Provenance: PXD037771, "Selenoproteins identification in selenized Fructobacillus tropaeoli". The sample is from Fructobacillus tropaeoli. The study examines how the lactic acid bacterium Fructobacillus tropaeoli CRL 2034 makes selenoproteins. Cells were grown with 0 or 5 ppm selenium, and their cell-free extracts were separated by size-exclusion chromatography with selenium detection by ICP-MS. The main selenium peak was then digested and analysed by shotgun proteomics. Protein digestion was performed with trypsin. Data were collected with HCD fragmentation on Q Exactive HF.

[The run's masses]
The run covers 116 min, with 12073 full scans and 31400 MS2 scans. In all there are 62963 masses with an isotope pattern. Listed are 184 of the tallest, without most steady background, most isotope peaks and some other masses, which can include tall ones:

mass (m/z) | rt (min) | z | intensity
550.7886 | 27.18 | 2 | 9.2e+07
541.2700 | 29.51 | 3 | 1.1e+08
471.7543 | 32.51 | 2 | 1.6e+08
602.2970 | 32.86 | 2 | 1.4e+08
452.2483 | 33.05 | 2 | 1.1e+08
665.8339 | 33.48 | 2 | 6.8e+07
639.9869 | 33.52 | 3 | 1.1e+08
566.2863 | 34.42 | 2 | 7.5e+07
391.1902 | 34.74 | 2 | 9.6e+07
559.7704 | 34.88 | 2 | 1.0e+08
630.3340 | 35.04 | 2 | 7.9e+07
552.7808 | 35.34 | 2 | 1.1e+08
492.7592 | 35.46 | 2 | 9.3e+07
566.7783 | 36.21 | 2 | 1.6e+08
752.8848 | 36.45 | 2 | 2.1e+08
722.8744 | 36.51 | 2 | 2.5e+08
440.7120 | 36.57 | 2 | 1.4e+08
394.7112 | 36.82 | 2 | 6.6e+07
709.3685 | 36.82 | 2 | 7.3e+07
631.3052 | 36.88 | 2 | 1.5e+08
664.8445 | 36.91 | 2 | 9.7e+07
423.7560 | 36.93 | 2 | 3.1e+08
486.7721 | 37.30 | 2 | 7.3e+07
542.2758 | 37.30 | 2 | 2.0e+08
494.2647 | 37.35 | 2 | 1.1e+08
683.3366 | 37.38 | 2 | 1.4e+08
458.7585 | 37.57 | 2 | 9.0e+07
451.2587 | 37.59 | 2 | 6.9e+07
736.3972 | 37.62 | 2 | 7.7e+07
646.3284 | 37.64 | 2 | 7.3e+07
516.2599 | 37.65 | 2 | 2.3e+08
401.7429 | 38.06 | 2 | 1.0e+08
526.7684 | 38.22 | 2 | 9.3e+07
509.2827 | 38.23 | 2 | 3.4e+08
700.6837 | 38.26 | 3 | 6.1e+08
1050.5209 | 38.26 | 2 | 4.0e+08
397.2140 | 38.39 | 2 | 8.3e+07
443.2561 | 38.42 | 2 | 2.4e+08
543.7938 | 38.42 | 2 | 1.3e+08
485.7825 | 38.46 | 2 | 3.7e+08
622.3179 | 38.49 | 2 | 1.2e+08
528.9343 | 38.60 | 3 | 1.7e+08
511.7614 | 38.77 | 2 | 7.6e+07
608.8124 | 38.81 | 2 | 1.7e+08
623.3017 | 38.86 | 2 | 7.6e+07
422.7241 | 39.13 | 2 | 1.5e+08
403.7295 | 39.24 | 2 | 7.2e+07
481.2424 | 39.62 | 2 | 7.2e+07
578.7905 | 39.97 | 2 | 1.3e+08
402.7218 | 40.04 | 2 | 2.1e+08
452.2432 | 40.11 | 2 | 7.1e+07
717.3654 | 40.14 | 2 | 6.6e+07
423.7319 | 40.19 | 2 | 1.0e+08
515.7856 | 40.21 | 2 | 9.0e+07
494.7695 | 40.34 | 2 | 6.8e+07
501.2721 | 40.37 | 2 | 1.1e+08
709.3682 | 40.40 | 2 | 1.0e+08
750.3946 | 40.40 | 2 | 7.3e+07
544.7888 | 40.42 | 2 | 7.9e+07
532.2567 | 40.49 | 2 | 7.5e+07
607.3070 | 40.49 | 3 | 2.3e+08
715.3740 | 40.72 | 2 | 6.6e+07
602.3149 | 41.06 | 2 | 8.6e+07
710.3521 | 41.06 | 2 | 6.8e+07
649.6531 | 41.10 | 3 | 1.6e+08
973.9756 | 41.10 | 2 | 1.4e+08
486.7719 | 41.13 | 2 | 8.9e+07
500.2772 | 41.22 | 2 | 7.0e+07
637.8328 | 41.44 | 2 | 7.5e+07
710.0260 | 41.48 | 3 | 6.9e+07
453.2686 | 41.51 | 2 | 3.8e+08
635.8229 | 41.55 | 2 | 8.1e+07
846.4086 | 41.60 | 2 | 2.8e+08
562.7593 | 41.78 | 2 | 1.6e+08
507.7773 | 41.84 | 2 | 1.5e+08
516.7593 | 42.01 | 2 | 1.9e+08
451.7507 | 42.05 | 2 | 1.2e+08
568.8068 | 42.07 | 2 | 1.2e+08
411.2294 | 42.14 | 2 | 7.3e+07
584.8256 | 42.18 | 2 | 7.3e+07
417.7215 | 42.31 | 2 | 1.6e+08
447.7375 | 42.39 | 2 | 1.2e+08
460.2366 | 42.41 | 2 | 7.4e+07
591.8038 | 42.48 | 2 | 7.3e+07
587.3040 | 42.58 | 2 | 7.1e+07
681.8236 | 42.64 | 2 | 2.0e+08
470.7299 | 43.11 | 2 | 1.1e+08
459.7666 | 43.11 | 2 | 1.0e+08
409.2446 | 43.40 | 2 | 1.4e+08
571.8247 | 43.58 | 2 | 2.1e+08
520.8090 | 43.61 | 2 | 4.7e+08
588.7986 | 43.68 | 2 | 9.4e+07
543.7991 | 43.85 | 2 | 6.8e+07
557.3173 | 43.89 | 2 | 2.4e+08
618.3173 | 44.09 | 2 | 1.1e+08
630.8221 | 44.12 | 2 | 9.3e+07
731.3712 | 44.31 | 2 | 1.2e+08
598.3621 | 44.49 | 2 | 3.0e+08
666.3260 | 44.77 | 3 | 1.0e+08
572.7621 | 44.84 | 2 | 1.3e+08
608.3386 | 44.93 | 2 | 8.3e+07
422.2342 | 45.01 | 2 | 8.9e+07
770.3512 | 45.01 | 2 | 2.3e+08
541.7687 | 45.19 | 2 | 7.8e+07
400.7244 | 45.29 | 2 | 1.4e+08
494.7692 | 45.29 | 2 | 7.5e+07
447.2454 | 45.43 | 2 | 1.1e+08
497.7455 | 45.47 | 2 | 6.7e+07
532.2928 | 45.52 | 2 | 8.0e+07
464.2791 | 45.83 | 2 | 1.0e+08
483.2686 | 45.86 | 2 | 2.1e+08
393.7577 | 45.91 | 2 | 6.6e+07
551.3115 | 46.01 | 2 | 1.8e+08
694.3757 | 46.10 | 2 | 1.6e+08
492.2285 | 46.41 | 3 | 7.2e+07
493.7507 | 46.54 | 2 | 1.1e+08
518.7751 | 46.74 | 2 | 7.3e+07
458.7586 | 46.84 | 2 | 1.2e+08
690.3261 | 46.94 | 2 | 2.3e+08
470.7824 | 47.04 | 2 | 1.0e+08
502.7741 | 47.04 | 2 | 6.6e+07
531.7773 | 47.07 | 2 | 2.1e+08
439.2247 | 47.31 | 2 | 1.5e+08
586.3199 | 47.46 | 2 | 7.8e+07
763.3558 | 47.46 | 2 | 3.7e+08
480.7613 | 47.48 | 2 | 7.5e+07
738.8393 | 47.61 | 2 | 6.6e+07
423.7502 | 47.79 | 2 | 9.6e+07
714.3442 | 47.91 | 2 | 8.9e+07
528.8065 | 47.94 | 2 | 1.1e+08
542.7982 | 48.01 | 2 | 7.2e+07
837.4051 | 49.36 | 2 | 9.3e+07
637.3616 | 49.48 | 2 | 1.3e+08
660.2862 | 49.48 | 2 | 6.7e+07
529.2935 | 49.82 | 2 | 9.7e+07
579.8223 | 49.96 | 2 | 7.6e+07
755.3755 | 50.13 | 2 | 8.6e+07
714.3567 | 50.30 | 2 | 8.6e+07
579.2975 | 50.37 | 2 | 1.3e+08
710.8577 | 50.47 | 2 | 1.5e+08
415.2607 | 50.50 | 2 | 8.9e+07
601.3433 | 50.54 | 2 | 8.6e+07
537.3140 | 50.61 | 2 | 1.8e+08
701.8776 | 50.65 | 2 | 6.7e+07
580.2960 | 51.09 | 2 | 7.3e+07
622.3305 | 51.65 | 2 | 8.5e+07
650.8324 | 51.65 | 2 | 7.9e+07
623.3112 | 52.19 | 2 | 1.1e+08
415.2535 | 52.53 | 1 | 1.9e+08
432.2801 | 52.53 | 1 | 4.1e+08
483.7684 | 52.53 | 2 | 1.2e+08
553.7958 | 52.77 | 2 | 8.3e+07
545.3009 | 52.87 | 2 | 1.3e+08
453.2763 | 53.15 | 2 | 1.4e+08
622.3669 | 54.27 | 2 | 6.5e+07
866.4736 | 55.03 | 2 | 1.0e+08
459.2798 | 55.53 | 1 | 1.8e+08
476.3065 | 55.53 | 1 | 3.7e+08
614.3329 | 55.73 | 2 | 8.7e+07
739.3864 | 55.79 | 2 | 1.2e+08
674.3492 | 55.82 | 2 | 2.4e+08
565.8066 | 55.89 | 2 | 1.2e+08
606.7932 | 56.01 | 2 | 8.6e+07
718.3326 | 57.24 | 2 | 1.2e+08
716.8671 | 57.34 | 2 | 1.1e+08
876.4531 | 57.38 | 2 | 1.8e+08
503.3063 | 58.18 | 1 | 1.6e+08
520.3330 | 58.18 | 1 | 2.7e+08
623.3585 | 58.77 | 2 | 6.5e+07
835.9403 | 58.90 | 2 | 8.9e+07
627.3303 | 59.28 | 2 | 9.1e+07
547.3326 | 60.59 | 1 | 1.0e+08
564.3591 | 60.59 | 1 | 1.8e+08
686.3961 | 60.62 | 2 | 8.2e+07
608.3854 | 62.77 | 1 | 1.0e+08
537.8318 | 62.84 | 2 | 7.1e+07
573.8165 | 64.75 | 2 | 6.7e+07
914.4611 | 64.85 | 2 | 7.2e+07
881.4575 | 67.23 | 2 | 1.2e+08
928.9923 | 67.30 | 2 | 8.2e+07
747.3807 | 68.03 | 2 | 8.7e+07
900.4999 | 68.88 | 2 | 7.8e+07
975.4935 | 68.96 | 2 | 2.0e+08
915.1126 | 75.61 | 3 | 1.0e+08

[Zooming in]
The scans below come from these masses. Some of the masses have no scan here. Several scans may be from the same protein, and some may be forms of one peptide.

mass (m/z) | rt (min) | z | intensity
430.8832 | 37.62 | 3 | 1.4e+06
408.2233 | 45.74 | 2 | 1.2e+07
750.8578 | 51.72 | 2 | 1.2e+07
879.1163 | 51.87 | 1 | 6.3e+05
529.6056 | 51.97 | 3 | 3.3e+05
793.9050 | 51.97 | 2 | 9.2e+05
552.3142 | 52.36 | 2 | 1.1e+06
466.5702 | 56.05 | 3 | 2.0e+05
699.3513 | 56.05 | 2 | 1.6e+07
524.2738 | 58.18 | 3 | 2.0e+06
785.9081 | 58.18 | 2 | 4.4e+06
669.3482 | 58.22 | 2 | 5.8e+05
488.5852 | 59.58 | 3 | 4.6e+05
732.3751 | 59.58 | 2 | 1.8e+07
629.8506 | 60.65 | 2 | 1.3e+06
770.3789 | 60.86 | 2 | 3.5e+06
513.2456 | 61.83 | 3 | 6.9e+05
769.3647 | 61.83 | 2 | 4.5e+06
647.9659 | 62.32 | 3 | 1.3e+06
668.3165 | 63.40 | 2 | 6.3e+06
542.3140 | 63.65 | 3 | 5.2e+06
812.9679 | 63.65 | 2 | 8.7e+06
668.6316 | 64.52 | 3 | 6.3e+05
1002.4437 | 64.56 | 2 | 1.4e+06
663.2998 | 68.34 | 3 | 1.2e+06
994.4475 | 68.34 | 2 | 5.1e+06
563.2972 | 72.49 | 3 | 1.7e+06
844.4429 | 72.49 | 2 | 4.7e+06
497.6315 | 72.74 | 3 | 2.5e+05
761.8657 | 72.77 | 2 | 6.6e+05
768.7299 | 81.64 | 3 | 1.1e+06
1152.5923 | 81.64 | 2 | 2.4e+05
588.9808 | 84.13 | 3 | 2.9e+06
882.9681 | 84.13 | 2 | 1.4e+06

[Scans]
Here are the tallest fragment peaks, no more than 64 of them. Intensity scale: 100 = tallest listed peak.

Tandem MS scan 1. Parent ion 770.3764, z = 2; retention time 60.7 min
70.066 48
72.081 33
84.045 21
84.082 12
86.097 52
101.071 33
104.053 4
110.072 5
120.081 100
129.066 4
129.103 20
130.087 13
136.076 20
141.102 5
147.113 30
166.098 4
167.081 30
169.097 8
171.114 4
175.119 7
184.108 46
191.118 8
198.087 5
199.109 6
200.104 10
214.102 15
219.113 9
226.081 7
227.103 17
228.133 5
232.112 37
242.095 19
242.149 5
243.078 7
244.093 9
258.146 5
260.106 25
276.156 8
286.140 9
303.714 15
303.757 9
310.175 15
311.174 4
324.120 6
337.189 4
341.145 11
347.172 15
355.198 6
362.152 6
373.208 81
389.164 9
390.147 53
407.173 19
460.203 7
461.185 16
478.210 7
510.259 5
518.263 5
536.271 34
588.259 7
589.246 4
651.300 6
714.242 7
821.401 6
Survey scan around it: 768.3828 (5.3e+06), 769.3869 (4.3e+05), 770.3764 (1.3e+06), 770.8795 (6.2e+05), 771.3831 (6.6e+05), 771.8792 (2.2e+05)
Fragment ions: 147.113 (y1) | 276.156 (y2) | 373.208 (y3) | 536.271 (y4) | 651.300 (y5) | 821.401 (y7) | 260.106 (b2) | 407.173 (b3) | 478.210 (b4) | 129.103 (y1-H2O) | 130.087 (y1-NH3) | 258.146 (y2-H2O) | 355.198 (y3-H2O) | 518.263 (y4-H2O) | 242.095 (b2-H2O) | 243.078 (b2-NH3) | 389.164 (b3-H2O) | 390.147 (b3-NH3) | 460.203 (b4-H2O) | 461.185 (b4-NH3) | 588.259 (b5-H2O) | 589.246 (b5-NH3) | 101.071 (a1) | 232.112 (a2) | 171.114 (int. LG) | 191.118 (int. FA-CO) | 199.109 (int. PE-CO) | 200.104 (int. AQ) | 219.113 (int. FA) | 227.103 (int. PE) | 242.149 (int. QL) | 286.140 (int. GLD) | 347.172 (int. FAQ) | 70.066 (immonium P) | 84.045 (immonium E-H2O) | 84.082 (immonium K-NH3) | 86.097 (immonium L/I) | 104.053 (immonium M) | 120.081 (immonium F) | 136.076 (immonium Y)
Ranked matches: {"QMFAQLGLDYPEK": "99%"}

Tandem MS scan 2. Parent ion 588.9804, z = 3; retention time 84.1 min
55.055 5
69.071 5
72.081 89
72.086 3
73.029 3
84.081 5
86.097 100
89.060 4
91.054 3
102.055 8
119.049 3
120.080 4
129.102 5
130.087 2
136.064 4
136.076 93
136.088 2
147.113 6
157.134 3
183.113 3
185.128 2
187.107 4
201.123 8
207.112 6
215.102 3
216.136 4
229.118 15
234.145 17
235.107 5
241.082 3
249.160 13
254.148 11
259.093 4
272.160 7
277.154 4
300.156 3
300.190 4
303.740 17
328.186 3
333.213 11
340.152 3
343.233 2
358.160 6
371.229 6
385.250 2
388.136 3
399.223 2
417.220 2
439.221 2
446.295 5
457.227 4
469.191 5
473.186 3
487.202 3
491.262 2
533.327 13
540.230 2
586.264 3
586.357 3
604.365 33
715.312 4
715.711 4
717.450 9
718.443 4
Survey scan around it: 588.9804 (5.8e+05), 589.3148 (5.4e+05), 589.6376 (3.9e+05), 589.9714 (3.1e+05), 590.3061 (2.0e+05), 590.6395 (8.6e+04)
Fragment ions: 147.113 (y1) | 234.145 (y2) | 333.213 (y3) | 446.295 (y4) | 533.327 (y5) | 604.365 (y6) | 717.450 (y7) | 229.118 (b2) | 328.186 (b3) | 457.227 (b4) | 586.264 (b5) | 715.312 (b6) | 129.102 (y1-H2O) | 130.087 (y1-NH3) | 216.136 (y2-H2O) | 586.357 (y6-H2O) | 439.221 (b4-H2O) | 201.123 (a2) | 300.190 (a3) | 157.134 (int. IA-CO) | 185.128 (int. IA) | 187.107 (int. VS) | 207.112 (int. AY-CO) | 215.102 (int. DV) | 235.107 (int. AY) | 241.082 (int. EE-H2O) | 249.160 (int. YI-CO) | 254.148 (int. IAS-H2O) | 259.093 (int. EE) | 272.160 (int. IAS) | 277.154 (int. YI) | 300.156 (int. EVA) | 340.152 (int. VEE-H2O) | 358.160 (int. VEE) | 371.229 (int. ASLV) | 388.136 (int. EEE) | 473.186 (int. DVEE) | 487.202 (int. VEEE) | 72.081 (immonium V) | 84.081 (immonium K-NH3) | 86.097 (immonium L/I) | 102.055 (immonium E) | 136.076 (immonium Y)
Ranked matches: {"LDVEEEVAYIASLVSK": "99%"}

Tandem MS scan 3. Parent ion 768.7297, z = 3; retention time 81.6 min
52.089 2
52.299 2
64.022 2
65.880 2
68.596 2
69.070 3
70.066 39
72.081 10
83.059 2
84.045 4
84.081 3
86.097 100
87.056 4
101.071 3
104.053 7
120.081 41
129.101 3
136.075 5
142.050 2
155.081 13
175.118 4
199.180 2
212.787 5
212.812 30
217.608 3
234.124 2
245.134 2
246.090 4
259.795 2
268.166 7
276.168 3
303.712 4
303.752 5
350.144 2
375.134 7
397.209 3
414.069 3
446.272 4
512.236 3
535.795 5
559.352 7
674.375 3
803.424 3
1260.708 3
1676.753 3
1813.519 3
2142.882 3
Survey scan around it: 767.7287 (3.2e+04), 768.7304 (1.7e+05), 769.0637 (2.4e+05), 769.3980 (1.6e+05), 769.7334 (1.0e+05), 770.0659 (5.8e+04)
Fragment ions: 175.118 (y1) | 276.168 (y2) | 446.272 (y4) | 559.352 (y5) | 674.375 (y6) | 803.424 (y7) | 535.795 (y10++) | 246.090 (b2) | 375.134 (b3) | 155.081 (int. PG) | 268.166 (int. LPG) | 397.209 (int. PGLE) | 512.236 (int. PGLED) | 70.066 (immonium P) | 72.081 (immonium V) | 84.045 (immonium E-H2O) | 86.097 (immonium L/I) | 87.056 (immonium N) | 101.071 (immonium Q) | 104.053 (immonium M) | 120.081 (immonium F)
Ranked matches: {"MNEMLQNFILPGLEDLAVTR": "90%"}

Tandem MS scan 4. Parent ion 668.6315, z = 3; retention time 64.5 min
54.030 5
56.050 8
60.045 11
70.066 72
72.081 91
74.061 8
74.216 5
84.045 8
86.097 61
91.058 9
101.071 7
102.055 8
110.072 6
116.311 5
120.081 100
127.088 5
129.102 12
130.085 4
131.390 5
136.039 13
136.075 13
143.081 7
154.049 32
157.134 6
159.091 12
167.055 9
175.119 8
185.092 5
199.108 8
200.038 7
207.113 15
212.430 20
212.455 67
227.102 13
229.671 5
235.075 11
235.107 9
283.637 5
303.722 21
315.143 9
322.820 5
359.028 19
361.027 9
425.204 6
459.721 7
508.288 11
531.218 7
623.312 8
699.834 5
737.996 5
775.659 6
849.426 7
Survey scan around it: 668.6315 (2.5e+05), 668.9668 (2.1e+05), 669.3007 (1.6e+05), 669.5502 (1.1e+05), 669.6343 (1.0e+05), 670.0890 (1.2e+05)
Fragment ions: 175.119 (y1) | 508.288 (y4) | 623.312 (y5) | 425.204 (y7++) | 235.075 (b2) | 459.721 (y8-H2O++) | 60.045 (a1) | 185.092 (int. SP) | 199.108 (int. PE-CO) | 207.113 (int. FS-CO) | 227.102 (int. PE) | 235.107 (int. FS) | 531.218 (int. PFGND) | 70.066 (immonium P) | 72.081 (immonium V) | 84.045 (immonium E-H2O) | 102.055 (immonium E) | 120.081 (immonium F)
Ranked matches: {"SM[Oxidation]PFGNDGVFSPEDFVSR": "90%"}

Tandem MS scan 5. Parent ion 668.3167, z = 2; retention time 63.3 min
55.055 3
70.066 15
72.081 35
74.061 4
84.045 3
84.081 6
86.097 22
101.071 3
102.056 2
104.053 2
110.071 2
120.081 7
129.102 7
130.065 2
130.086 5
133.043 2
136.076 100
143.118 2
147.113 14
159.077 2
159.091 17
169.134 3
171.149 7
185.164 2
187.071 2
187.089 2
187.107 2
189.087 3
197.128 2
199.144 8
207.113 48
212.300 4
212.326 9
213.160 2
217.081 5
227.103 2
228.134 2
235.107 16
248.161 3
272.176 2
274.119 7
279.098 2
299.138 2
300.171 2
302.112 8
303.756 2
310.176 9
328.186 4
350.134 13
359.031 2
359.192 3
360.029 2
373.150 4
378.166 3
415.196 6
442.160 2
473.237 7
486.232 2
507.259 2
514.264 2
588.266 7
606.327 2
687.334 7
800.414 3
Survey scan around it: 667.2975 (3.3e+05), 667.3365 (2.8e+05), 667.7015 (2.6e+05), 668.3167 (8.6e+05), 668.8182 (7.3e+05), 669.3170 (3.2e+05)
Fragment ions: 147.113 (y1) | 310.176 (y2) | 473.237 (y3) | 588.266 (y4) | 687.334 (y5) | 800.414 (y6) | 235.107 (b2) | 350.134 (b3) | 129.102 (y1-H2O) | 130.086 (y1-NH3) | 207.113 (a2) | 159.077 (int. AD-CO) | 185.164 (int. LV-CO) | 187.071 (int. AD) | 213.160 (int. LV) | 272.176 (int. WL-CO) | 274.119 (int. DW-CO) | 279.098 (int. DY) | 300.171 (int. WL) | 302.112 (int. DW) | 328.186 (int. LVD) | 373.150 (int. ADW) | 378.166 (int. VDY) | 415.196 (int. DWL) | 442.160 (int. DYY) | 486.232 (int. ADWL) | 514.264 (int. DWLV) | 72.081 (immonium V) | 84.081 (immonium K-NH3) | 86.097 (immonium L/I) | 136.076 (immonium Y) | 159.091 (immonium W)
Ranked matches: {"YADWLVDYYK": "99%"}

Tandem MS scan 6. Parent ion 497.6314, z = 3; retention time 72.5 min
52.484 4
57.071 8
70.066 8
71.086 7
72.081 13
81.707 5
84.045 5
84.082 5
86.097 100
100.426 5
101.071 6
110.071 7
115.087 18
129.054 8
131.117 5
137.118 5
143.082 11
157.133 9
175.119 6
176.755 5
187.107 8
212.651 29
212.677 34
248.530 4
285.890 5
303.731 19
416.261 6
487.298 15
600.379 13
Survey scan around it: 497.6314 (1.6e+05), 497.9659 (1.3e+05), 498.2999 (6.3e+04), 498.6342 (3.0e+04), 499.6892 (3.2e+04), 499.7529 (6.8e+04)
Fragment ions: 175.119 (y1) | 416.261 (y4) | 487.298 (y5) | 600.379 (y6) | 143.082 (b2) | 115.087 (a2) | 187.107 (int. SV) | 72.081 (immonium V) | 84.045 (immonium Q-NH3) | 86.097 (immonium L/I) | 101.071 (immonium Q) | 110.071 (immonium H)
Ranked matches: {"AALQSVLAHLAGALR": "90%"}

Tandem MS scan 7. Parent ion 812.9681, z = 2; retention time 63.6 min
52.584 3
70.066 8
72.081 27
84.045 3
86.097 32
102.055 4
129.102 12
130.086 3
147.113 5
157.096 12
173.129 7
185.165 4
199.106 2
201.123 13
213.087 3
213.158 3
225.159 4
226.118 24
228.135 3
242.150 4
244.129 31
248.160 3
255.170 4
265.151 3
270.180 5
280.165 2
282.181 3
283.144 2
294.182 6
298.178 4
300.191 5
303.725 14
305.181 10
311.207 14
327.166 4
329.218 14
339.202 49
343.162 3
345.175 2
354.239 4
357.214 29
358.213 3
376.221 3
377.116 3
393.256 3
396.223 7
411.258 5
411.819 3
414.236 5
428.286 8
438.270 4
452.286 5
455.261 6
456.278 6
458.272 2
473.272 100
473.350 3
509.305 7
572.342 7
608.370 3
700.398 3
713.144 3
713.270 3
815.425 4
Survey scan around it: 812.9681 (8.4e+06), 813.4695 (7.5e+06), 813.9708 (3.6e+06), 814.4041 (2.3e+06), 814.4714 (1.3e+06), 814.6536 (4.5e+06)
Fragment ions: 147.113 (y1) | 248.160 (y2) | 305.181 (y3) | 376.221 (y4) | 473.272 (y5) | 572.342 (y6) | 700.398 (y7) | 815.425 (y8) | 157.096 (b2) | 244.129 (b3) | 357.214 (b4) | 456.278 (b5) | 130.086 (y1-NH3) | 358.213 (y4-H2O) | 455.261 (y5-H2O) | 226.118 (b3-H2O) | 339.202 (b4-H2O) | 438.270 (b5-H2O) | 129.102 (a2) | 329.218 (a4) | 428.286 (a5) | 173.129 (int. SL-CO) | 185.165 (int. LV-CO) | 201.123 (int. SL) | 213.158 (int. LV) | 228.135 (int. QV) | 242.150 (int. GLA) | 270.180 (int. LVG) | 282.181 (int. VSL-H2O) | 300.191 (int. VSL) | 327.166 (int. PAGT) | 343.162 (int. DQV) | 396.223 (int. QVPA) | 70.066 (immonium P) | 72.081 (immonium V) | 84.045 (immonium Q-NH3) | 86.097 (immonium L/I)
Ranked matches: {"GVSLVGLAIDQVPAGTK": "99%"}

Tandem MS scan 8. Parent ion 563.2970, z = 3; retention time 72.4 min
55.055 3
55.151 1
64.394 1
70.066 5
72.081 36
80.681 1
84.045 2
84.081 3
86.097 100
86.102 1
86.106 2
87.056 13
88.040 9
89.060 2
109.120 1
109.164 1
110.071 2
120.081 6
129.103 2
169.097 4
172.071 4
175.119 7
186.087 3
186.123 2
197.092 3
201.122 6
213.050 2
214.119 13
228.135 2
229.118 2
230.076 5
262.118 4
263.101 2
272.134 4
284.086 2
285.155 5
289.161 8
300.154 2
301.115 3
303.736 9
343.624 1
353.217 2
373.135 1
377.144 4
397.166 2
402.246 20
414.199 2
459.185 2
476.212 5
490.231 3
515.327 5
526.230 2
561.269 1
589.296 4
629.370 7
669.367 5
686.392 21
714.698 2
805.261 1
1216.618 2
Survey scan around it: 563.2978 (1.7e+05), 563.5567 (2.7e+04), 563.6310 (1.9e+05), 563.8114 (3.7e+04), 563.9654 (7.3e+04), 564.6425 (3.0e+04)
Fragment ions: 175.119 (y1) | 289.161 (y2) | 402.246 (y3) | 515.327 (y4) | 629.370 (y5) | 686.392 (y6) | 214.119 (b2) | 476.212 (b4) | 589.296 (b5) | 272.134 (y2-NH3) | 669.367 (y6-NH3) | 197.092 (b2-NH3) | 459.185 (b4-NH3) | 186.123 (a2) | 172.071 (int. GN) | 186.087 (int. AN) | 201.122 (int. DL-CO) | 228.135 (int. NL) | 229.118 (int. DL) | 230.076 (int. ND) | 262.118 (int. NF) | 263.101 (int. FD) | 285.155 (int. LGN) | 300.154 (int. DLA) | 301.115 (int. AND) | 377.144 (int. NFD) | 414.199 (int. DLAN) | 490.231 (int. NFDL) | 72.081 (immonium V) | 86.097 (immonium L/I) | 87.056 (immonium N) | 88.040 (immonium D) | 120.081 (immonium F)
Ranked matches: {"VNFDLANDLGNLLNR": "99%"}

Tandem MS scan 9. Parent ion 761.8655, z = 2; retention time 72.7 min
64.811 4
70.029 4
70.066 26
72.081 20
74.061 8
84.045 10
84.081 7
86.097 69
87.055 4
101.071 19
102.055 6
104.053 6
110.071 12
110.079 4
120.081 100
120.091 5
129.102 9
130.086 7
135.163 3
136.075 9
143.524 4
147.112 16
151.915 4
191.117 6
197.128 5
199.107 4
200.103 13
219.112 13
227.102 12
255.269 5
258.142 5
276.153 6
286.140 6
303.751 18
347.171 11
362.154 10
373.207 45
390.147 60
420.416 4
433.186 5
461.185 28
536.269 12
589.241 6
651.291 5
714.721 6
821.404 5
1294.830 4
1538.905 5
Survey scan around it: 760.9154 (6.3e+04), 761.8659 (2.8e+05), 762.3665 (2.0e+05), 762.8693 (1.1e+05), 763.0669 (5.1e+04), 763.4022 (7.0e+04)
Against scan 1, this peptide measures about 17.02 Da lighter. Recurring here: scan 1's y1, y2, y3, y4, y5 and y7. Shifted by that mass: that scan's b3 to 390.147, b4 to 461.185.
Fragment ions: 147.112 (y1) | 276.153 (y2) | 373.207 (y3) | 536.269 (y4) | 651.291 (y5) | 821.404 (y7) | 390.147 (b3) | 461.185 (b4) | 589.241 (b5) | 129.102 (y1-H2O) | 130.086 (y1-NH3) | 258.142 (y2-H2O) | 84.045 (a1) | 362.154 (a3) | 433.186 (a4) | 191.117 (int. FA-CO) | 199.107 (int. PE-CO) | 200.103 (int. AQ) | 219.112 (int. FA) | 227.102 (int. PE) | 286.140 (int. GLD) | 347.171 (int. FAQ) | 70.066 (immonium P) | 84.081 (immonium K-NH3) | 86.097 (immonium L/I) | 101.071 (immonium Q) | 102.055 (immonium E) | 104.053 (immonium M) | 120.081 (immonium F) | 136.075 (immonium Y)
Ranked matches: {"[Gln->pyro-Glu]-QMFAQLGLDYPEK": "99%"}

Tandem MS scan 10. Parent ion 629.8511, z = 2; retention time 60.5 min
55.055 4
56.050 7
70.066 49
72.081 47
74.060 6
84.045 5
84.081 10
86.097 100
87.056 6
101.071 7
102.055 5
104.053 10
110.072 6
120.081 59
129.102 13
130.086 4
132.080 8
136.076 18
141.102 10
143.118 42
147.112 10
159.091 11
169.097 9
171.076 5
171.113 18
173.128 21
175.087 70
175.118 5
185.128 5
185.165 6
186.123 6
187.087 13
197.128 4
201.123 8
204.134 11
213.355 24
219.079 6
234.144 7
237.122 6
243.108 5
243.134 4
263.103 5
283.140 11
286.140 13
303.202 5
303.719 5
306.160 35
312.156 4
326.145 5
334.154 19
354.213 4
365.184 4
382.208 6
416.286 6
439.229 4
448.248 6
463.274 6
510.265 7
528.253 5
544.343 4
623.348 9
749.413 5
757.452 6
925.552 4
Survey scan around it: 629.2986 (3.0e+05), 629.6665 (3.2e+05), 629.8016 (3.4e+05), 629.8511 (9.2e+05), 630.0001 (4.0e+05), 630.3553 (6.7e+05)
Fragment ions: 147.112 (y1) | 204.134 (y2) | 303.202 (y3) | 416.286 (y4) | 544.343 (y5) | 757.452 (y7) | 925.552 (y9) | 463.274 (y9++) | 334.154 (b2) | 129.102 (y1-H2O) | 130.086 (y1-NH3) | 186.123 (y2-H2O) | 306.160 (a2) | 141.102 (int. PA-CO) | 169.097 (int. PA) | 283.140 (int. PAN) | 382.208 (int. PANV) | 510.265 (int. PANVQ) | 623.348 (int. PANVQL) | 70.066 (immonium P) | 72.081 (immonium V) | 84.045 (immonium Q-NH3) | 84.081 (immonium K-NH3) | 86.097 (immonium L/I) | 87.056 (immonium N) | 101.071 (immonium Q) | 120.081 (immonium F) | 159.091 (immonium W)
Ranked matches: {"FWPANVQLVGK": "99%"}

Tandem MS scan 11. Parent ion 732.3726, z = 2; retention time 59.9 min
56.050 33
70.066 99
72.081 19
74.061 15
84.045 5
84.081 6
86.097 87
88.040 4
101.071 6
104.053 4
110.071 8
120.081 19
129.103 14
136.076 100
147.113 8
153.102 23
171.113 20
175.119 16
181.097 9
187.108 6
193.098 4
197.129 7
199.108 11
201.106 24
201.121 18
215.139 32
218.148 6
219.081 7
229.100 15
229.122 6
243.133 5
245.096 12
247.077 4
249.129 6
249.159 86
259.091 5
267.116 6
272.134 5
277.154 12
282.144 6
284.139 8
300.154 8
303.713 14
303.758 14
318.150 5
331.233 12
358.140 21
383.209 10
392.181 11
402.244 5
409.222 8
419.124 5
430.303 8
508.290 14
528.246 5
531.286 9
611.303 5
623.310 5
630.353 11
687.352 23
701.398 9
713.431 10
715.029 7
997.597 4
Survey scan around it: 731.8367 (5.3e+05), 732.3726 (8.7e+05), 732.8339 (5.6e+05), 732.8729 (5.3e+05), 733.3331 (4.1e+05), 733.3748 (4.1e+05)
Fragment ions: 147.113 (y1) | 218.148 (y2) | 331.233 (y3) | 430.303 (y4) | 713.431 (y6) | 277.154 (b2) | 392.181 (b3) | 129.103 (y1-H2O) | 201.121 (y2-NH3) | 249.159 (a2) | 284.139 (int. PW) | 383.209 (int. PWV) | 70.066 (immonium P) | 72.081 (immonium V) | 74.061 (immonium T) | 84.045 (immonium E-H2O) | 84.081 (immonium K-NH3) | 86.097 (immonium L/I) | 88.040 (immonium D) | 136.076 (immonium Y)
Ranked matches: {"YIDETEPWVLAK": "99%"}

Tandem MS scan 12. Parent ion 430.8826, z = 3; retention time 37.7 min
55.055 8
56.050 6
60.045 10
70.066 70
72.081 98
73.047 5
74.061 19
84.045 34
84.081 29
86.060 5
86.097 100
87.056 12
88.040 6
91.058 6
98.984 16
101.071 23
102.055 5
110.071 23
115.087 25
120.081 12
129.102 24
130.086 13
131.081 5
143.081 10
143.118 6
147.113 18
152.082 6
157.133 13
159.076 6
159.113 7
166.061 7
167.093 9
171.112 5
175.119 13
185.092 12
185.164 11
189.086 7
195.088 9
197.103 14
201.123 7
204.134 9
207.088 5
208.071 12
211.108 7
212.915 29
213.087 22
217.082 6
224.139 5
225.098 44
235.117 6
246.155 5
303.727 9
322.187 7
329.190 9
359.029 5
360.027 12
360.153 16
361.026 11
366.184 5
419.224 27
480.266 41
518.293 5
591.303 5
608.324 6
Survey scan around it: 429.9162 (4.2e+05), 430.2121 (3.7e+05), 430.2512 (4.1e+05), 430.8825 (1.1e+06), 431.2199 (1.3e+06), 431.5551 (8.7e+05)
Fragment ions: 175.119 (y1) | 246.155 (y2) | 480.266 (y4) | 608.324 (y5) | 225.098 (b2) | 366.184 (y3-NH3) | 591.303 (y5-NH3) | 419.224 (y7-NH3++) | 207.088 (b2-H2O) | 60.045 (a1) | 197.103 (a2) | 360.153 (int. PDF) | 70.066 (immonium P) | 72.081 (immonium V) | 84.045 (immonium Q-NH3) | 88.040 (immonium D) | 101.071 (immonium Q) | 110.071 (immonium H) | 120.081 (immonium F)
Ranked matches: {"SHPDFVQPHAR": "99%"}

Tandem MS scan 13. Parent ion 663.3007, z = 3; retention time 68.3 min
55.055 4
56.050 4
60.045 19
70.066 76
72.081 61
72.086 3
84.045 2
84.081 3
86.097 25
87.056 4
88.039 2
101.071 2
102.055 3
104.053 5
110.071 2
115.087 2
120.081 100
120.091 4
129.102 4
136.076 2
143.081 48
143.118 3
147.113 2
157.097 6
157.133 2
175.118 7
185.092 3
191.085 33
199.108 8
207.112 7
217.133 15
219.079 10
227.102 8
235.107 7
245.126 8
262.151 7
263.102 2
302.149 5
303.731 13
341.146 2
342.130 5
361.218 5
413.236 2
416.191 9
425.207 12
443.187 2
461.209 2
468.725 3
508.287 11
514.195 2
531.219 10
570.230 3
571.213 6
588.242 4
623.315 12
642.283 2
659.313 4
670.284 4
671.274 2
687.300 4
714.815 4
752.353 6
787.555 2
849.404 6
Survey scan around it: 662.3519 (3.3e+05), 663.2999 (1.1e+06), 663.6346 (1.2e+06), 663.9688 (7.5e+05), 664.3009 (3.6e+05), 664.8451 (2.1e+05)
Relative to scan 4, this peptide measures about 15.99 Da lighter. Recurring here: scan 4's y1, y4, y5 and y7++. Shifted by that mass: that scan's b2 to 219.079.
Fragment ions: 175.118 (y1) | 262.151 (y2) | 361.218 (y3) | 508.287 (y4) | 623.315 (y5) | 752.353 (y6) | 849.404 (y7) | 425.207 (y7++) | 468.725 (y8++) | 219.079 (b2) | 245.126 (y2-NH3) | 60.045 (a1) | 191.085 (a2) | 129.102 (int. GV-CO) | 157.097 (int. GV) | 185.092 (int. SP) | 199.108 (int. PE-CO) | 207.112 (int. FS-CO) | 227.102 (int. PE) | 235.107 (int. FS) | 263.102 (int. DF) | 302.149 (int. PFG) | 342.130 (int. PED) | 416.191 (int. PFGN) | 531.219 (int. PFGND) | 588.242 (int. PFGNDG) | 70.066 (immonium P) | 72.081 (immonium V) | 84.045 (immonium E-H2O) | 87.056 (immonium N) | 88.039 (immonium D) | 102.055 (immonium E) | 104.053 (immonium M) | 120.081 (immonium F)
Ranked matches: {"SMPFGNDGVFSPEDFVSR": "99%"}

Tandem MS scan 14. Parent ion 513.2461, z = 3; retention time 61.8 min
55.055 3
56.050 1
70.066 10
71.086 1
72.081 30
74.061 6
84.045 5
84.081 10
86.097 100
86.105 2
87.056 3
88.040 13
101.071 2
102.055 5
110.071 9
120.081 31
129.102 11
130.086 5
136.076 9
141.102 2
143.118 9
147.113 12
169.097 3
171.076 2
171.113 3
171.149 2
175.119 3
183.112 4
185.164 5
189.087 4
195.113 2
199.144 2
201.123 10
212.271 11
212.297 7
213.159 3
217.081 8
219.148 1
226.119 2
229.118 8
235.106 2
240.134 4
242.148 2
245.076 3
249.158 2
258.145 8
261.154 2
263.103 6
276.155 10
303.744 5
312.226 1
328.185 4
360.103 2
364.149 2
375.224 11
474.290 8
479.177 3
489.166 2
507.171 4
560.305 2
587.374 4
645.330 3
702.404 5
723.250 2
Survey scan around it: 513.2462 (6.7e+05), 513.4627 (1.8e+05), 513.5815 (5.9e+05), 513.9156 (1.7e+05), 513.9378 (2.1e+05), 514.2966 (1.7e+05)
Fragment ions: 147.113 (y1) | 74.061 (y1++) | 276.155 (y2) | 375.224 (y3) | 474.290 (y4) | 587.374 (y5) | 702.404 (y6) | 217.081 (b2) | 364.149 (b3) | 479.177 (b4) | 723.250 (b6) | 129.102 (y1-H2O) | 130.086 (y1-NH3) | 258.145 (y2-H2O) | 189.087 (a2) | 171.149 (int. VV-CO) | 185.164 (int. LV-CO) | 199.144 (int. VV) | 201.123 (int. DL-CO) | 213.159 (int. LV) | 229.118 (int. DL) | 235.106 (int. DF-CO) | 245.076 (int. DE) | 263.103 (int. DF) | 312.226 (int. LVV) | 328.185 (int. DLV) | 360.103 (int. DED) | 507.171 (int. DFDE) | 72.081 (immonium V) | 84.045 (immonium E-H2O) | 84.081 (immonium K-NH3) | 86.097 (immonium L/I) | 88.040 (immonium D) | 102.055 (immonium E) | 120.081 (immonium F)
Ranked matches: {"TDFDEDLDLVVEK": "99%"}

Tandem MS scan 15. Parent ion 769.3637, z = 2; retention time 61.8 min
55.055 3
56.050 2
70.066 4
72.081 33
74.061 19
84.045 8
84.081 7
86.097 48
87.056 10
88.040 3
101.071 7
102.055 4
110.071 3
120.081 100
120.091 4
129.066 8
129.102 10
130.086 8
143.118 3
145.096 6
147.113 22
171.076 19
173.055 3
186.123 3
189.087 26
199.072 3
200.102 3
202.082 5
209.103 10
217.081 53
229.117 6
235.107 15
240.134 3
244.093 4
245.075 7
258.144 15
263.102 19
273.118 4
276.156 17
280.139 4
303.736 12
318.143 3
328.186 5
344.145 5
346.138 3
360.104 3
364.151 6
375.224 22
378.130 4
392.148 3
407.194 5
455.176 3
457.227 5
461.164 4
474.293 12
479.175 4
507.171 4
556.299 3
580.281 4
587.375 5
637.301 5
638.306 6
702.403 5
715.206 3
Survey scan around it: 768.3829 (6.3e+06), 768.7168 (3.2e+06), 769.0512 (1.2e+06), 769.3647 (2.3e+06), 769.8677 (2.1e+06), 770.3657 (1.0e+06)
Same neutral mass as scan 14, in a different charge state and at about the same time. The peaks in common include scan 14's b3, b4, y1, y2, y3, y4, y5 and y6.
Fragment ions: 147.113 (y1) | 276.156 (y2) | 375.224 (y3) | 474.293 (y4) | 587.375 (y5) | 702.403 (y6) | 217.081 (b2) | 364.151 (b3) | 479.175 (b4) | 129.102 (y1-H2O) | 130.086 (y1-NH3) | 258.144 (y2-H2O) | 199.072 (b2-H2O) | 346.138 (b3-H2O) | 461.164 (b4-H2O) | 74.061 (a1) | 189.087 (a2) | 229.117 (int. DL) | 235.107 (int. DF-CO) | 245.075 (int. DE) | 263.102 (int. DF) | 328.186 (int. DLV) | 344.145 (int. DLD) | 360.104 (int. DED) | 378.130 (int. DFD) | 392.148 (int. FDE) | 457.227 (int. DLDL) | 507.171 (int. DFDE) | 72.081 (immonium V) | 84.045 (immonium E-H2O) | 84.081 (immonium K-NH3) | 86.097 (immonium L/I) | 88.040 (immonium D) | 102.055 (immonium E) | 120.081 (immonium F)
Ranked matches: {"TDFDEDLDLVVEK": "99%"}

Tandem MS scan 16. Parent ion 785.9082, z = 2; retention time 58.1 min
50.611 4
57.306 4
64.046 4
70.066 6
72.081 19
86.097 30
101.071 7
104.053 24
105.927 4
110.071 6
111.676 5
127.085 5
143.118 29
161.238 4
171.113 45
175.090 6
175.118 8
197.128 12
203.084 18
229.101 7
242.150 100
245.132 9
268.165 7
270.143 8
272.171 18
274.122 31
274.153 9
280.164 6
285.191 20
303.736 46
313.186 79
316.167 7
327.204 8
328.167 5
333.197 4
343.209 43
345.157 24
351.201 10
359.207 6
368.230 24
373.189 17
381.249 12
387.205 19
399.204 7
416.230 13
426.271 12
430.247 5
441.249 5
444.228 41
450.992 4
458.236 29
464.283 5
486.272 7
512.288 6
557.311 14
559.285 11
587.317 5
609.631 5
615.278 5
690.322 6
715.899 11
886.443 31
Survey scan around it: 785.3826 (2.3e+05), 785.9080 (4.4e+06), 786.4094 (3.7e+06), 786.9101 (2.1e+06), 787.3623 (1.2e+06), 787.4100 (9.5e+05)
Fragment ions: 175.118 (y1) | 272.171 (y2) | 343.209 (y3) | 458.236 (y4) | 559.285 (y5) | 690.322 (y6) | 886.443 (y8) | 171.113 (b2) | 242.150 (b3) | 313.186 (b4) | 444.228 (b5) | 557.311 (b6) | 143.118 (a2) | 285.191 (a4) | 416.230 (a5) | 175.090 (int. AM-CO) | 197.128 (int. PV) | 203.084 (int. AM) | 245.132 (int. ML) | 274.122 (int. AAM) | 316.167 (int. AML) | 328.167 (int. PVM) | 373.189 (int. MLQ) | 387.205 (int. AAML) | 615.278 (int. PVMTDA) | 70.066 (immonium P) | 72.081 (immonium V) | 86.097 (immonium L/I) | 101.071 (immonium Q) | 104.053 (immonium M)
Ranked matches: {"AVAAMLQPVMTDAPR": "99%"}

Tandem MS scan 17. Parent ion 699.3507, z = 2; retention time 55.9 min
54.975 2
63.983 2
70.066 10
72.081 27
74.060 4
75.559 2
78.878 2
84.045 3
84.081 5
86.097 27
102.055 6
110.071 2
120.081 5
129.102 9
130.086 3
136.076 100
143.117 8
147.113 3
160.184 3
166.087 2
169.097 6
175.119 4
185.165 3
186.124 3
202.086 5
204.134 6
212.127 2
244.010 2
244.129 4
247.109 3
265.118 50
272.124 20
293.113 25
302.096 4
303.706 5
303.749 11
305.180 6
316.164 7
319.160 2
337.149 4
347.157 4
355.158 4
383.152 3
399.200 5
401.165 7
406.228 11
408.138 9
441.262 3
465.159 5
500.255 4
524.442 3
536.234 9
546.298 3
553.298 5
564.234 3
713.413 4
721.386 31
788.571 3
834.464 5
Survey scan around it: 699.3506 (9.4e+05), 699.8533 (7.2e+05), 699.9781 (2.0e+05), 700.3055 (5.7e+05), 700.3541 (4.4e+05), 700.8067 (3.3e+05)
Fragment ions: 147.113 (y1) | 204.134 (y2) | 305.180 (y3) | 406.228 (y4) | 553.298 (y5) | 721.386 (y7) | 834.464 (y8) | 293.113 (b2) | 408.138 (b3) | 465.159 (b4) | 564.234 (b5) | 129.102 (y1-H2O) | 130.086 (y1-NH3) | 186.124 (y2-H2O) | 265.118 (a2) | 536.234 (a5) | 169.097 (int. PA) | 272.124 (int. DGV) | 302.096 (int. EDG) | 316.164 (int. PAF) | 401.165 (int. EDGV) | 70.066 (immonium P) | 72.081 (immonium V) | 74.060 (immonium T) | 84.045 (immonium E-H2O) | 84.081 (immonium K-NH3) | 86.097 (immonium L/I) | 102.055 (immonium E) | 120.081 (immonium F) | 136.076 (immonium Y)
Ranked matches: {"YEDGVIPAFTTGK": "99%"}

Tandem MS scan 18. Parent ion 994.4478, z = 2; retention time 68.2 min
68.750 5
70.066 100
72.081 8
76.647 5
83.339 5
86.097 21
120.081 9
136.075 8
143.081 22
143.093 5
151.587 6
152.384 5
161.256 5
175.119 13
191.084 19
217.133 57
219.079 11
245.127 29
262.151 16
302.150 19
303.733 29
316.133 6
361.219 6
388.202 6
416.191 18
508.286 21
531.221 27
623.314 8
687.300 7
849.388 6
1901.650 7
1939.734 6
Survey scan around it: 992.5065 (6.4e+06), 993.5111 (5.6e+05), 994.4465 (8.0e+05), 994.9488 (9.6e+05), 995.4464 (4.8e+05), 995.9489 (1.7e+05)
Same neutral mass as scan 13, in a different charge state and at about the same time. Recurring here: that scan's b2, y1, y2, y3, y4 and y5.
Fragment ions: 175.119 (y1) | 262.151 (y2) | 361.219 (y3) | 508.286 (y4) | 623.314 (y5) | 219.079 (b2) | 316.133 (b3) | 245.127 (y2-NH3) | 191.084 (a2) | 302.150 (int. PFG) | 416.191 (int. PFGN) | 531.221 (int. PFGND) | 70.066 (immonium P) | 72.081 (immonium V) | 120.081 (immonium F)
Ranked matches: {"SMPFGNDGVFSPEDFVSR": "90%"}

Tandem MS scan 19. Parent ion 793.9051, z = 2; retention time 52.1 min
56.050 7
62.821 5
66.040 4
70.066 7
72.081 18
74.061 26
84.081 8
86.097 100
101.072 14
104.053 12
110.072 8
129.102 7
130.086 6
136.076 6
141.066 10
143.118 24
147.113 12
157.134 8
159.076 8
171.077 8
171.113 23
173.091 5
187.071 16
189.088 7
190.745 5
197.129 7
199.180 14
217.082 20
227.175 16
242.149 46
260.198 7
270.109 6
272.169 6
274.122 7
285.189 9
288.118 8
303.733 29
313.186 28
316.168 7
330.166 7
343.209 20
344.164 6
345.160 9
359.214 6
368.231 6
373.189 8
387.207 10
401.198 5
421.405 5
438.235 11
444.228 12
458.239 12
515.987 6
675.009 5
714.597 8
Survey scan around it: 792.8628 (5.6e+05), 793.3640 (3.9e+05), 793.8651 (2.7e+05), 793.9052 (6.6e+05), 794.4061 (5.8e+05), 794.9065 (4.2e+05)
Relative to scan 16, the neutral mass is about 15.99 Da heavier. Shared peaks include that scan's b2, b3, b4, b5, y2, y3 and y4.
Fragment ions: 272.169 (y2) | 343.209 (y3) | 458.239 (y4) | 171.113 (b2) | 242.149 (b3) | 313.186 (b4) | 444.228 (b5) | 143.118 (a2) | 285.189 (a4) | 159.076 (int. DA-CO) | 187.071 (int. DA) | 189.088 (int. TD-CO) | 197.129 (int. PV) | 217.082 (int. TD) | 270.109 (int. TDA-H2O) | 274.122 (int. AAM) | 288.118 (int. TDA) | 316.168 (int. AML) | 344.164 (int. PVM[Oxidation]) | 373.189 (int. MLQ) | 387.207 (int. AAML) | 70.066 (immonium P) | 72.081 (immonium V) | 74.061 (immonium T) | 86.097 (immonium L/I) | 101.072 (immonium Q) | 104.053 (immonium M)
Ranked matches: {"AVAAMLQPVM[Oxidation]TDAPR": "95%"}

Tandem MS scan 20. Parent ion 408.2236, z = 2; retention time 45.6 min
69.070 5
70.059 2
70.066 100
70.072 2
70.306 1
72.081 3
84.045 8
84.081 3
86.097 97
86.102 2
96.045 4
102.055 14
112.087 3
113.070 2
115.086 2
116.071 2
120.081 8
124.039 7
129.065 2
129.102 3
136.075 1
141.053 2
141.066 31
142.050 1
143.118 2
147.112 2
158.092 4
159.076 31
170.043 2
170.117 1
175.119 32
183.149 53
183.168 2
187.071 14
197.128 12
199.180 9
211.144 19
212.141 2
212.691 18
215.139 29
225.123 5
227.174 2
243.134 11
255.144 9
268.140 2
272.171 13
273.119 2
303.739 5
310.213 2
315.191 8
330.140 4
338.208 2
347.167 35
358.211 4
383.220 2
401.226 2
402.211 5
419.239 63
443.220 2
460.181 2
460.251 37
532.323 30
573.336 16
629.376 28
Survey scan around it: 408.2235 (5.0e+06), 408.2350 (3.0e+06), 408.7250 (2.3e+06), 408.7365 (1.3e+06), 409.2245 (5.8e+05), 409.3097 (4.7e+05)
Fragment ions: 175.119 (y1) | 272.171 (y2) | 419.239 (y3) | 532.323 (y4) | 629.376 (y5) | 315.191 (y5++) | 187.071 (b2) | 158.092 (y1-NH3) | 255.144 (y2-NH3) | 401.226 (y3-H2O) | 402.211 (y3-NH3) | 159.076 (a2) | 183.149 (int. PI-CO) | 211.144 (int. PI) | 358.211 (int. PIF) | 70.066 (immonium P) | 84.045 (immonium E-H2O) | 86.097 (immonium L/I) | 102.055 (immonium E) | 112.087 (immonium R-NH3) | 120.081 (immonium F)
Ranked matches: {"GEPIFPR": "99%"}

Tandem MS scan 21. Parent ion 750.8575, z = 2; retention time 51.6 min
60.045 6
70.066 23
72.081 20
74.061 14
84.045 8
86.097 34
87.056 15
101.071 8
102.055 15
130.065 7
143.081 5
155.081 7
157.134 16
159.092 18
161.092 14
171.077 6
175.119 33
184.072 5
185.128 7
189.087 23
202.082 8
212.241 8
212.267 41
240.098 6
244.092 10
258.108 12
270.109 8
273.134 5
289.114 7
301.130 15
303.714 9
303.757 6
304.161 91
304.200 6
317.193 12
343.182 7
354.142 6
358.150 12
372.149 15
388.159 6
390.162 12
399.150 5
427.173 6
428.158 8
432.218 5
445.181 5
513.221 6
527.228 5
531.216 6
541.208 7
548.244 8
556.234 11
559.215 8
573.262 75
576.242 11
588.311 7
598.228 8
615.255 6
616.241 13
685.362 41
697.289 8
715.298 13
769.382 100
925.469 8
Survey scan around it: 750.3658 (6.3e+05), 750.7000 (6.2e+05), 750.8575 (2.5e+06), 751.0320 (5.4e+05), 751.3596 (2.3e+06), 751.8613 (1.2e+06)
Fragment ions: 175.119 (y1) | 304.161 (y2) | 573.262 (y5) | 769.382 (y7) | 925.469 (y9) | 189.087 (b2) | 390.162 (b4) | 576.242 (b5) | 556.234 (y5-NH3) | 171.077 (b2-H2O) | 258.108 (b3-H2O) | 372.149 (b4-H2O) | 559.215 (b5-NH3) | 615.255 (b6-H2O) | 616.241 (b6-NH3) | 715.298 (b7-NH3) | 74.061 (a1) | 161.092 (a2) | 548.244 (a5) | 155.081 (int. PG) | 184.072 (int. SN-H2O) | 202.082 (int. SN) | 270.109 (int. PGD) | 273.134 (int. NW-CO) | 289.114 (int. SSN) | 301.130 (int. NW) | 358.150 (int. NWG) | 388.159 (int. SNW) | 399.150 (int. PGDE) | 445.181 (int. SNWG) | 60.045 (immonium S) | 70.066 (immonium P) | 72.081 (immonium V) | 84.045 (immonium E-H2O) | 87.056 (immonium N) | 102.055 (immonium E) | 159.092 (immonium W)
Ranked matches: {"TSSNWGVPVPGDER": "99%"}

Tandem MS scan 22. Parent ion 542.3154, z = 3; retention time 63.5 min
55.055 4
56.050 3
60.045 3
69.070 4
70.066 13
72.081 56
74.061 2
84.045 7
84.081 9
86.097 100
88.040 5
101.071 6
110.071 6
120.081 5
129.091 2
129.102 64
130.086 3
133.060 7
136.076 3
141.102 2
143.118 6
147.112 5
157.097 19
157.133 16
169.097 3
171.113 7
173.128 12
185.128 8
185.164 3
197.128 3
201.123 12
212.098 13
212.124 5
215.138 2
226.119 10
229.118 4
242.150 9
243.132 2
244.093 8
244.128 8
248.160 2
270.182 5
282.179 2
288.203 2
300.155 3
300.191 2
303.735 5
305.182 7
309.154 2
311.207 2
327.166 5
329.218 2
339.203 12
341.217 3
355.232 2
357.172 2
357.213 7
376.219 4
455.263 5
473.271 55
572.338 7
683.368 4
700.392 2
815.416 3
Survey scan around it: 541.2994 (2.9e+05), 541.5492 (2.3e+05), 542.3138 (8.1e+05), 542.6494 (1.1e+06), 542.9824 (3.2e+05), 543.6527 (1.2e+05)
The same neutral mass as scan 7, in a different charge state and at about the same time. Shared peaks include that scan's y1, y2, y3, y4, y5, y6, y7 and y8.
Fragment ions: 147.112 (y1) | 74.061 (y1++) | 248.160 (y2) | 305.182 (y3) | 376.219 (y4) | 473.271 (y5) | 572.338 (y6) | 700.392 (y7) | 815.416 (y8) | 157.097 (b2) | 244.128 (b3) | 357.213 (b4) | 130.086 (y1-NH3) | 455.263 (y5-H2O) | 683.368 (y7-NH3) | 226.119 (b3-H2O) | 339.203 (b4-H2O) | 129.102 (a2) | 329.218 (a4) | 141.102 (int. PA-CO) | 143.118 (int. GL-CO) | 157.133 (int. LA-CO) | 169.097 (int. PA) | 171.113 (int. GL) | 173.128 (int. SL-CO) | 185.128 (int. LA) | 197.128 (int. VP) | 201.123 (int. SL) | 229.118 (int. ID) | 242.150 (int. GLA) | 244.093 (int. DQ) | 270.182 (int. LVG) | 282.179 (int. VSL-H2O) | 300.155 (int. AID) | 300.191 (int. VSL) | 327.166 (int. PAGT) | 341.217 (int. VGLA) | 355.232 (int. GLAI) | 60.045 (immonium S) | 70.066 (immonium P) | 72.081 (immonium V) | 84.045 (immonium Q-NH3) | 84.081 (immonium K-NH3) | 86.097 (immonium L/I) | 88.040 (immonium D) | 101.071 (immonium Q)
Ranked matches: {"GVSLVGLAIDQVPAGTK": "99%"}

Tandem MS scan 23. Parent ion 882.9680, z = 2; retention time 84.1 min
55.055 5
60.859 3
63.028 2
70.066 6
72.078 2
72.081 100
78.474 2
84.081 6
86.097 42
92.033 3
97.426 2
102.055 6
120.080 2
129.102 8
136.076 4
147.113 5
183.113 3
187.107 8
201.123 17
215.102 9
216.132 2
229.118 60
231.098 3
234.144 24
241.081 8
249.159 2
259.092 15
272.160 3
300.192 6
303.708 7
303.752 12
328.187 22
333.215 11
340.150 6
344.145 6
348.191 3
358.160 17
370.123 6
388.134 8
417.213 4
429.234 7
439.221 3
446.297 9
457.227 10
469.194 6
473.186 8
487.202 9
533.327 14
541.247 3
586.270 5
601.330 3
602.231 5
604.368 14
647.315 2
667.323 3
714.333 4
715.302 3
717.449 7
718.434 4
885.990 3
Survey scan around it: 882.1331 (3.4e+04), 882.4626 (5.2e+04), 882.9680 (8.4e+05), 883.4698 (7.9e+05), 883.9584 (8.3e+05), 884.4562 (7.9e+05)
Same neutral mass as scan 2, in a different charge state and at about the same time. Recurring here: that scan's b5, y1, y2, y3, y4, y5, y6 and y7.
Fragment ions: 147.113 (y1) | 234.144 (y2) | 333.215 (y3) | 446.297 (y4) | 533.327 (y5) | 604.368 (y6) | 717.449 (y7) | 229.118 (b2) | 328.187 (b3) | 457.227 (b4) | 586.270 (b5) | 129.102 (y1-H2O) | 216.132 (y2-H2O) | 439.221 (b4-H2O) | 201.123 (a2) | 300.192 (a3) | 429.234 (a4) | 187.107 (int. VS) | 215.102 (int. DV) | 231.098 (int. EE-CO) | 241.081 (int. EE-H2O) | 259.092 (int. EE) | 272.160 (int. IAS) | 340.150 (int. VEE-H2O) | 344.145 (int. DVE) | 348.191 (int. AYI) | 358.160 (int. VEE) | 370.123 (int. EEE-H2O) | 388.134 (int. EEE) | 473.186 (int. DVEE) | 487.202 (int. VEEE) | 72.081 (immonium V) | 84.081 (immonium K-NH3) | 86.097 (immonium L/I) | 102.055 (immonium E) | 136.076 (immonium Y)
Ranked matches: {"LDVEEEVAYIASLVSK": "99%"}

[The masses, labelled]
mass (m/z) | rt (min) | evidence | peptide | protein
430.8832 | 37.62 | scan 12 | SHPDFVQPHAR | metG
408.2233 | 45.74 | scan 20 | GEPIFPR | metG
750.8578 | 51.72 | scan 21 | TSSNWGVPVPGDER | metG
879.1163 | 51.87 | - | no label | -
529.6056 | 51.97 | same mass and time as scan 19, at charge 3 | AVAAMLQPVM[Oxidation]TDAPR | metG
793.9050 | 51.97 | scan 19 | AVAAMLQPVM[Oxidation]TDAPR | metG
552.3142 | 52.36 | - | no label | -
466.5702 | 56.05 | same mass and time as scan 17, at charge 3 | YEDGVIPAFTTGK | metG
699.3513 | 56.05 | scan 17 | YEDGVIPAFTTGK | metG
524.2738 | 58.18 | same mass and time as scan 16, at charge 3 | AVAAMLQPVMTDAPR | metG
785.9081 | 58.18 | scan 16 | AVAAMLQPVMTDAPR | metG
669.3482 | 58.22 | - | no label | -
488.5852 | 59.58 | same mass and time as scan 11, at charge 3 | YIDETEPWVLAK | metG
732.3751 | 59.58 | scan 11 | YIDETEPWVLAK | metG
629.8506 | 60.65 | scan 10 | FWPANVQLVGK | metG
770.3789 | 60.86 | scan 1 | QMFAQLGLDYPEK | metG
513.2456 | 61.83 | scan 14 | TDFDEDLDLVVEK | metG
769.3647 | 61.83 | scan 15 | TDFDEDLDLVVEK | metG
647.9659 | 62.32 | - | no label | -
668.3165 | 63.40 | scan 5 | YADWLVDYYK | metG
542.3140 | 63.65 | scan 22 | GVSLVGLAIDQVPAGTK | metG
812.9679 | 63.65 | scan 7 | GVSLVGLAIDQVPAGTK | metG
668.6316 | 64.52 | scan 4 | SM[Oxidation]PFGNDGVFSPEDFVSR | metG
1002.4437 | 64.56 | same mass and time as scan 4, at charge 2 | SM[Oxidation]PFGNDGVFSPEDFVSR | metG
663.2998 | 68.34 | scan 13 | SMPFGNDGVFSPEDFVSR | metG
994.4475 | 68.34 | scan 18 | SMPFGNDGVFSPEDFVSR | metG
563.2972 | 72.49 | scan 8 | VNFDLANDLGNLLNR | metG
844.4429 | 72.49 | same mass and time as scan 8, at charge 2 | VNFDLANDLGNLLNR | metG
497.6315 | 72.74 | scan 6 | AALQSVLAHLAGALR | metG
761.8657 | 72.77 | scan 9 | [Gln->pyro-Glu]-QMFAQLGLDYPEK | metG
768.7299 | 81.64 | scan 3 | MNEMLQNFILPGLEDLAVTR | metG
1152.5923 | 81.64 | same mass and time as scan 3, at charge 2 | MNEMLQNFILPGLEDLAVTR | metG
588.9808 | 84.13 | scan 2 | LDVEEEVAYIASLVSK | metG
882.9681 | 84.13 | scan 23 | LDVEEEVAYIASLVSK | metG

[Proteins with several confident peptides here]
- Scans 1, 2, 3, 4, 5, 6, 7, 8, 9, 10, 11, 12, 13, 14, 15, 16, 17, 18, 19, 20, 21, 22 and 23: 16 peptides of Methionine--tRNA ligase (metG, A0A3F3HG39). These scans cover residues 178-232, 262-272, 339-371, 379-404, 435-446, 456-515 and 520-542 of its 680 residues.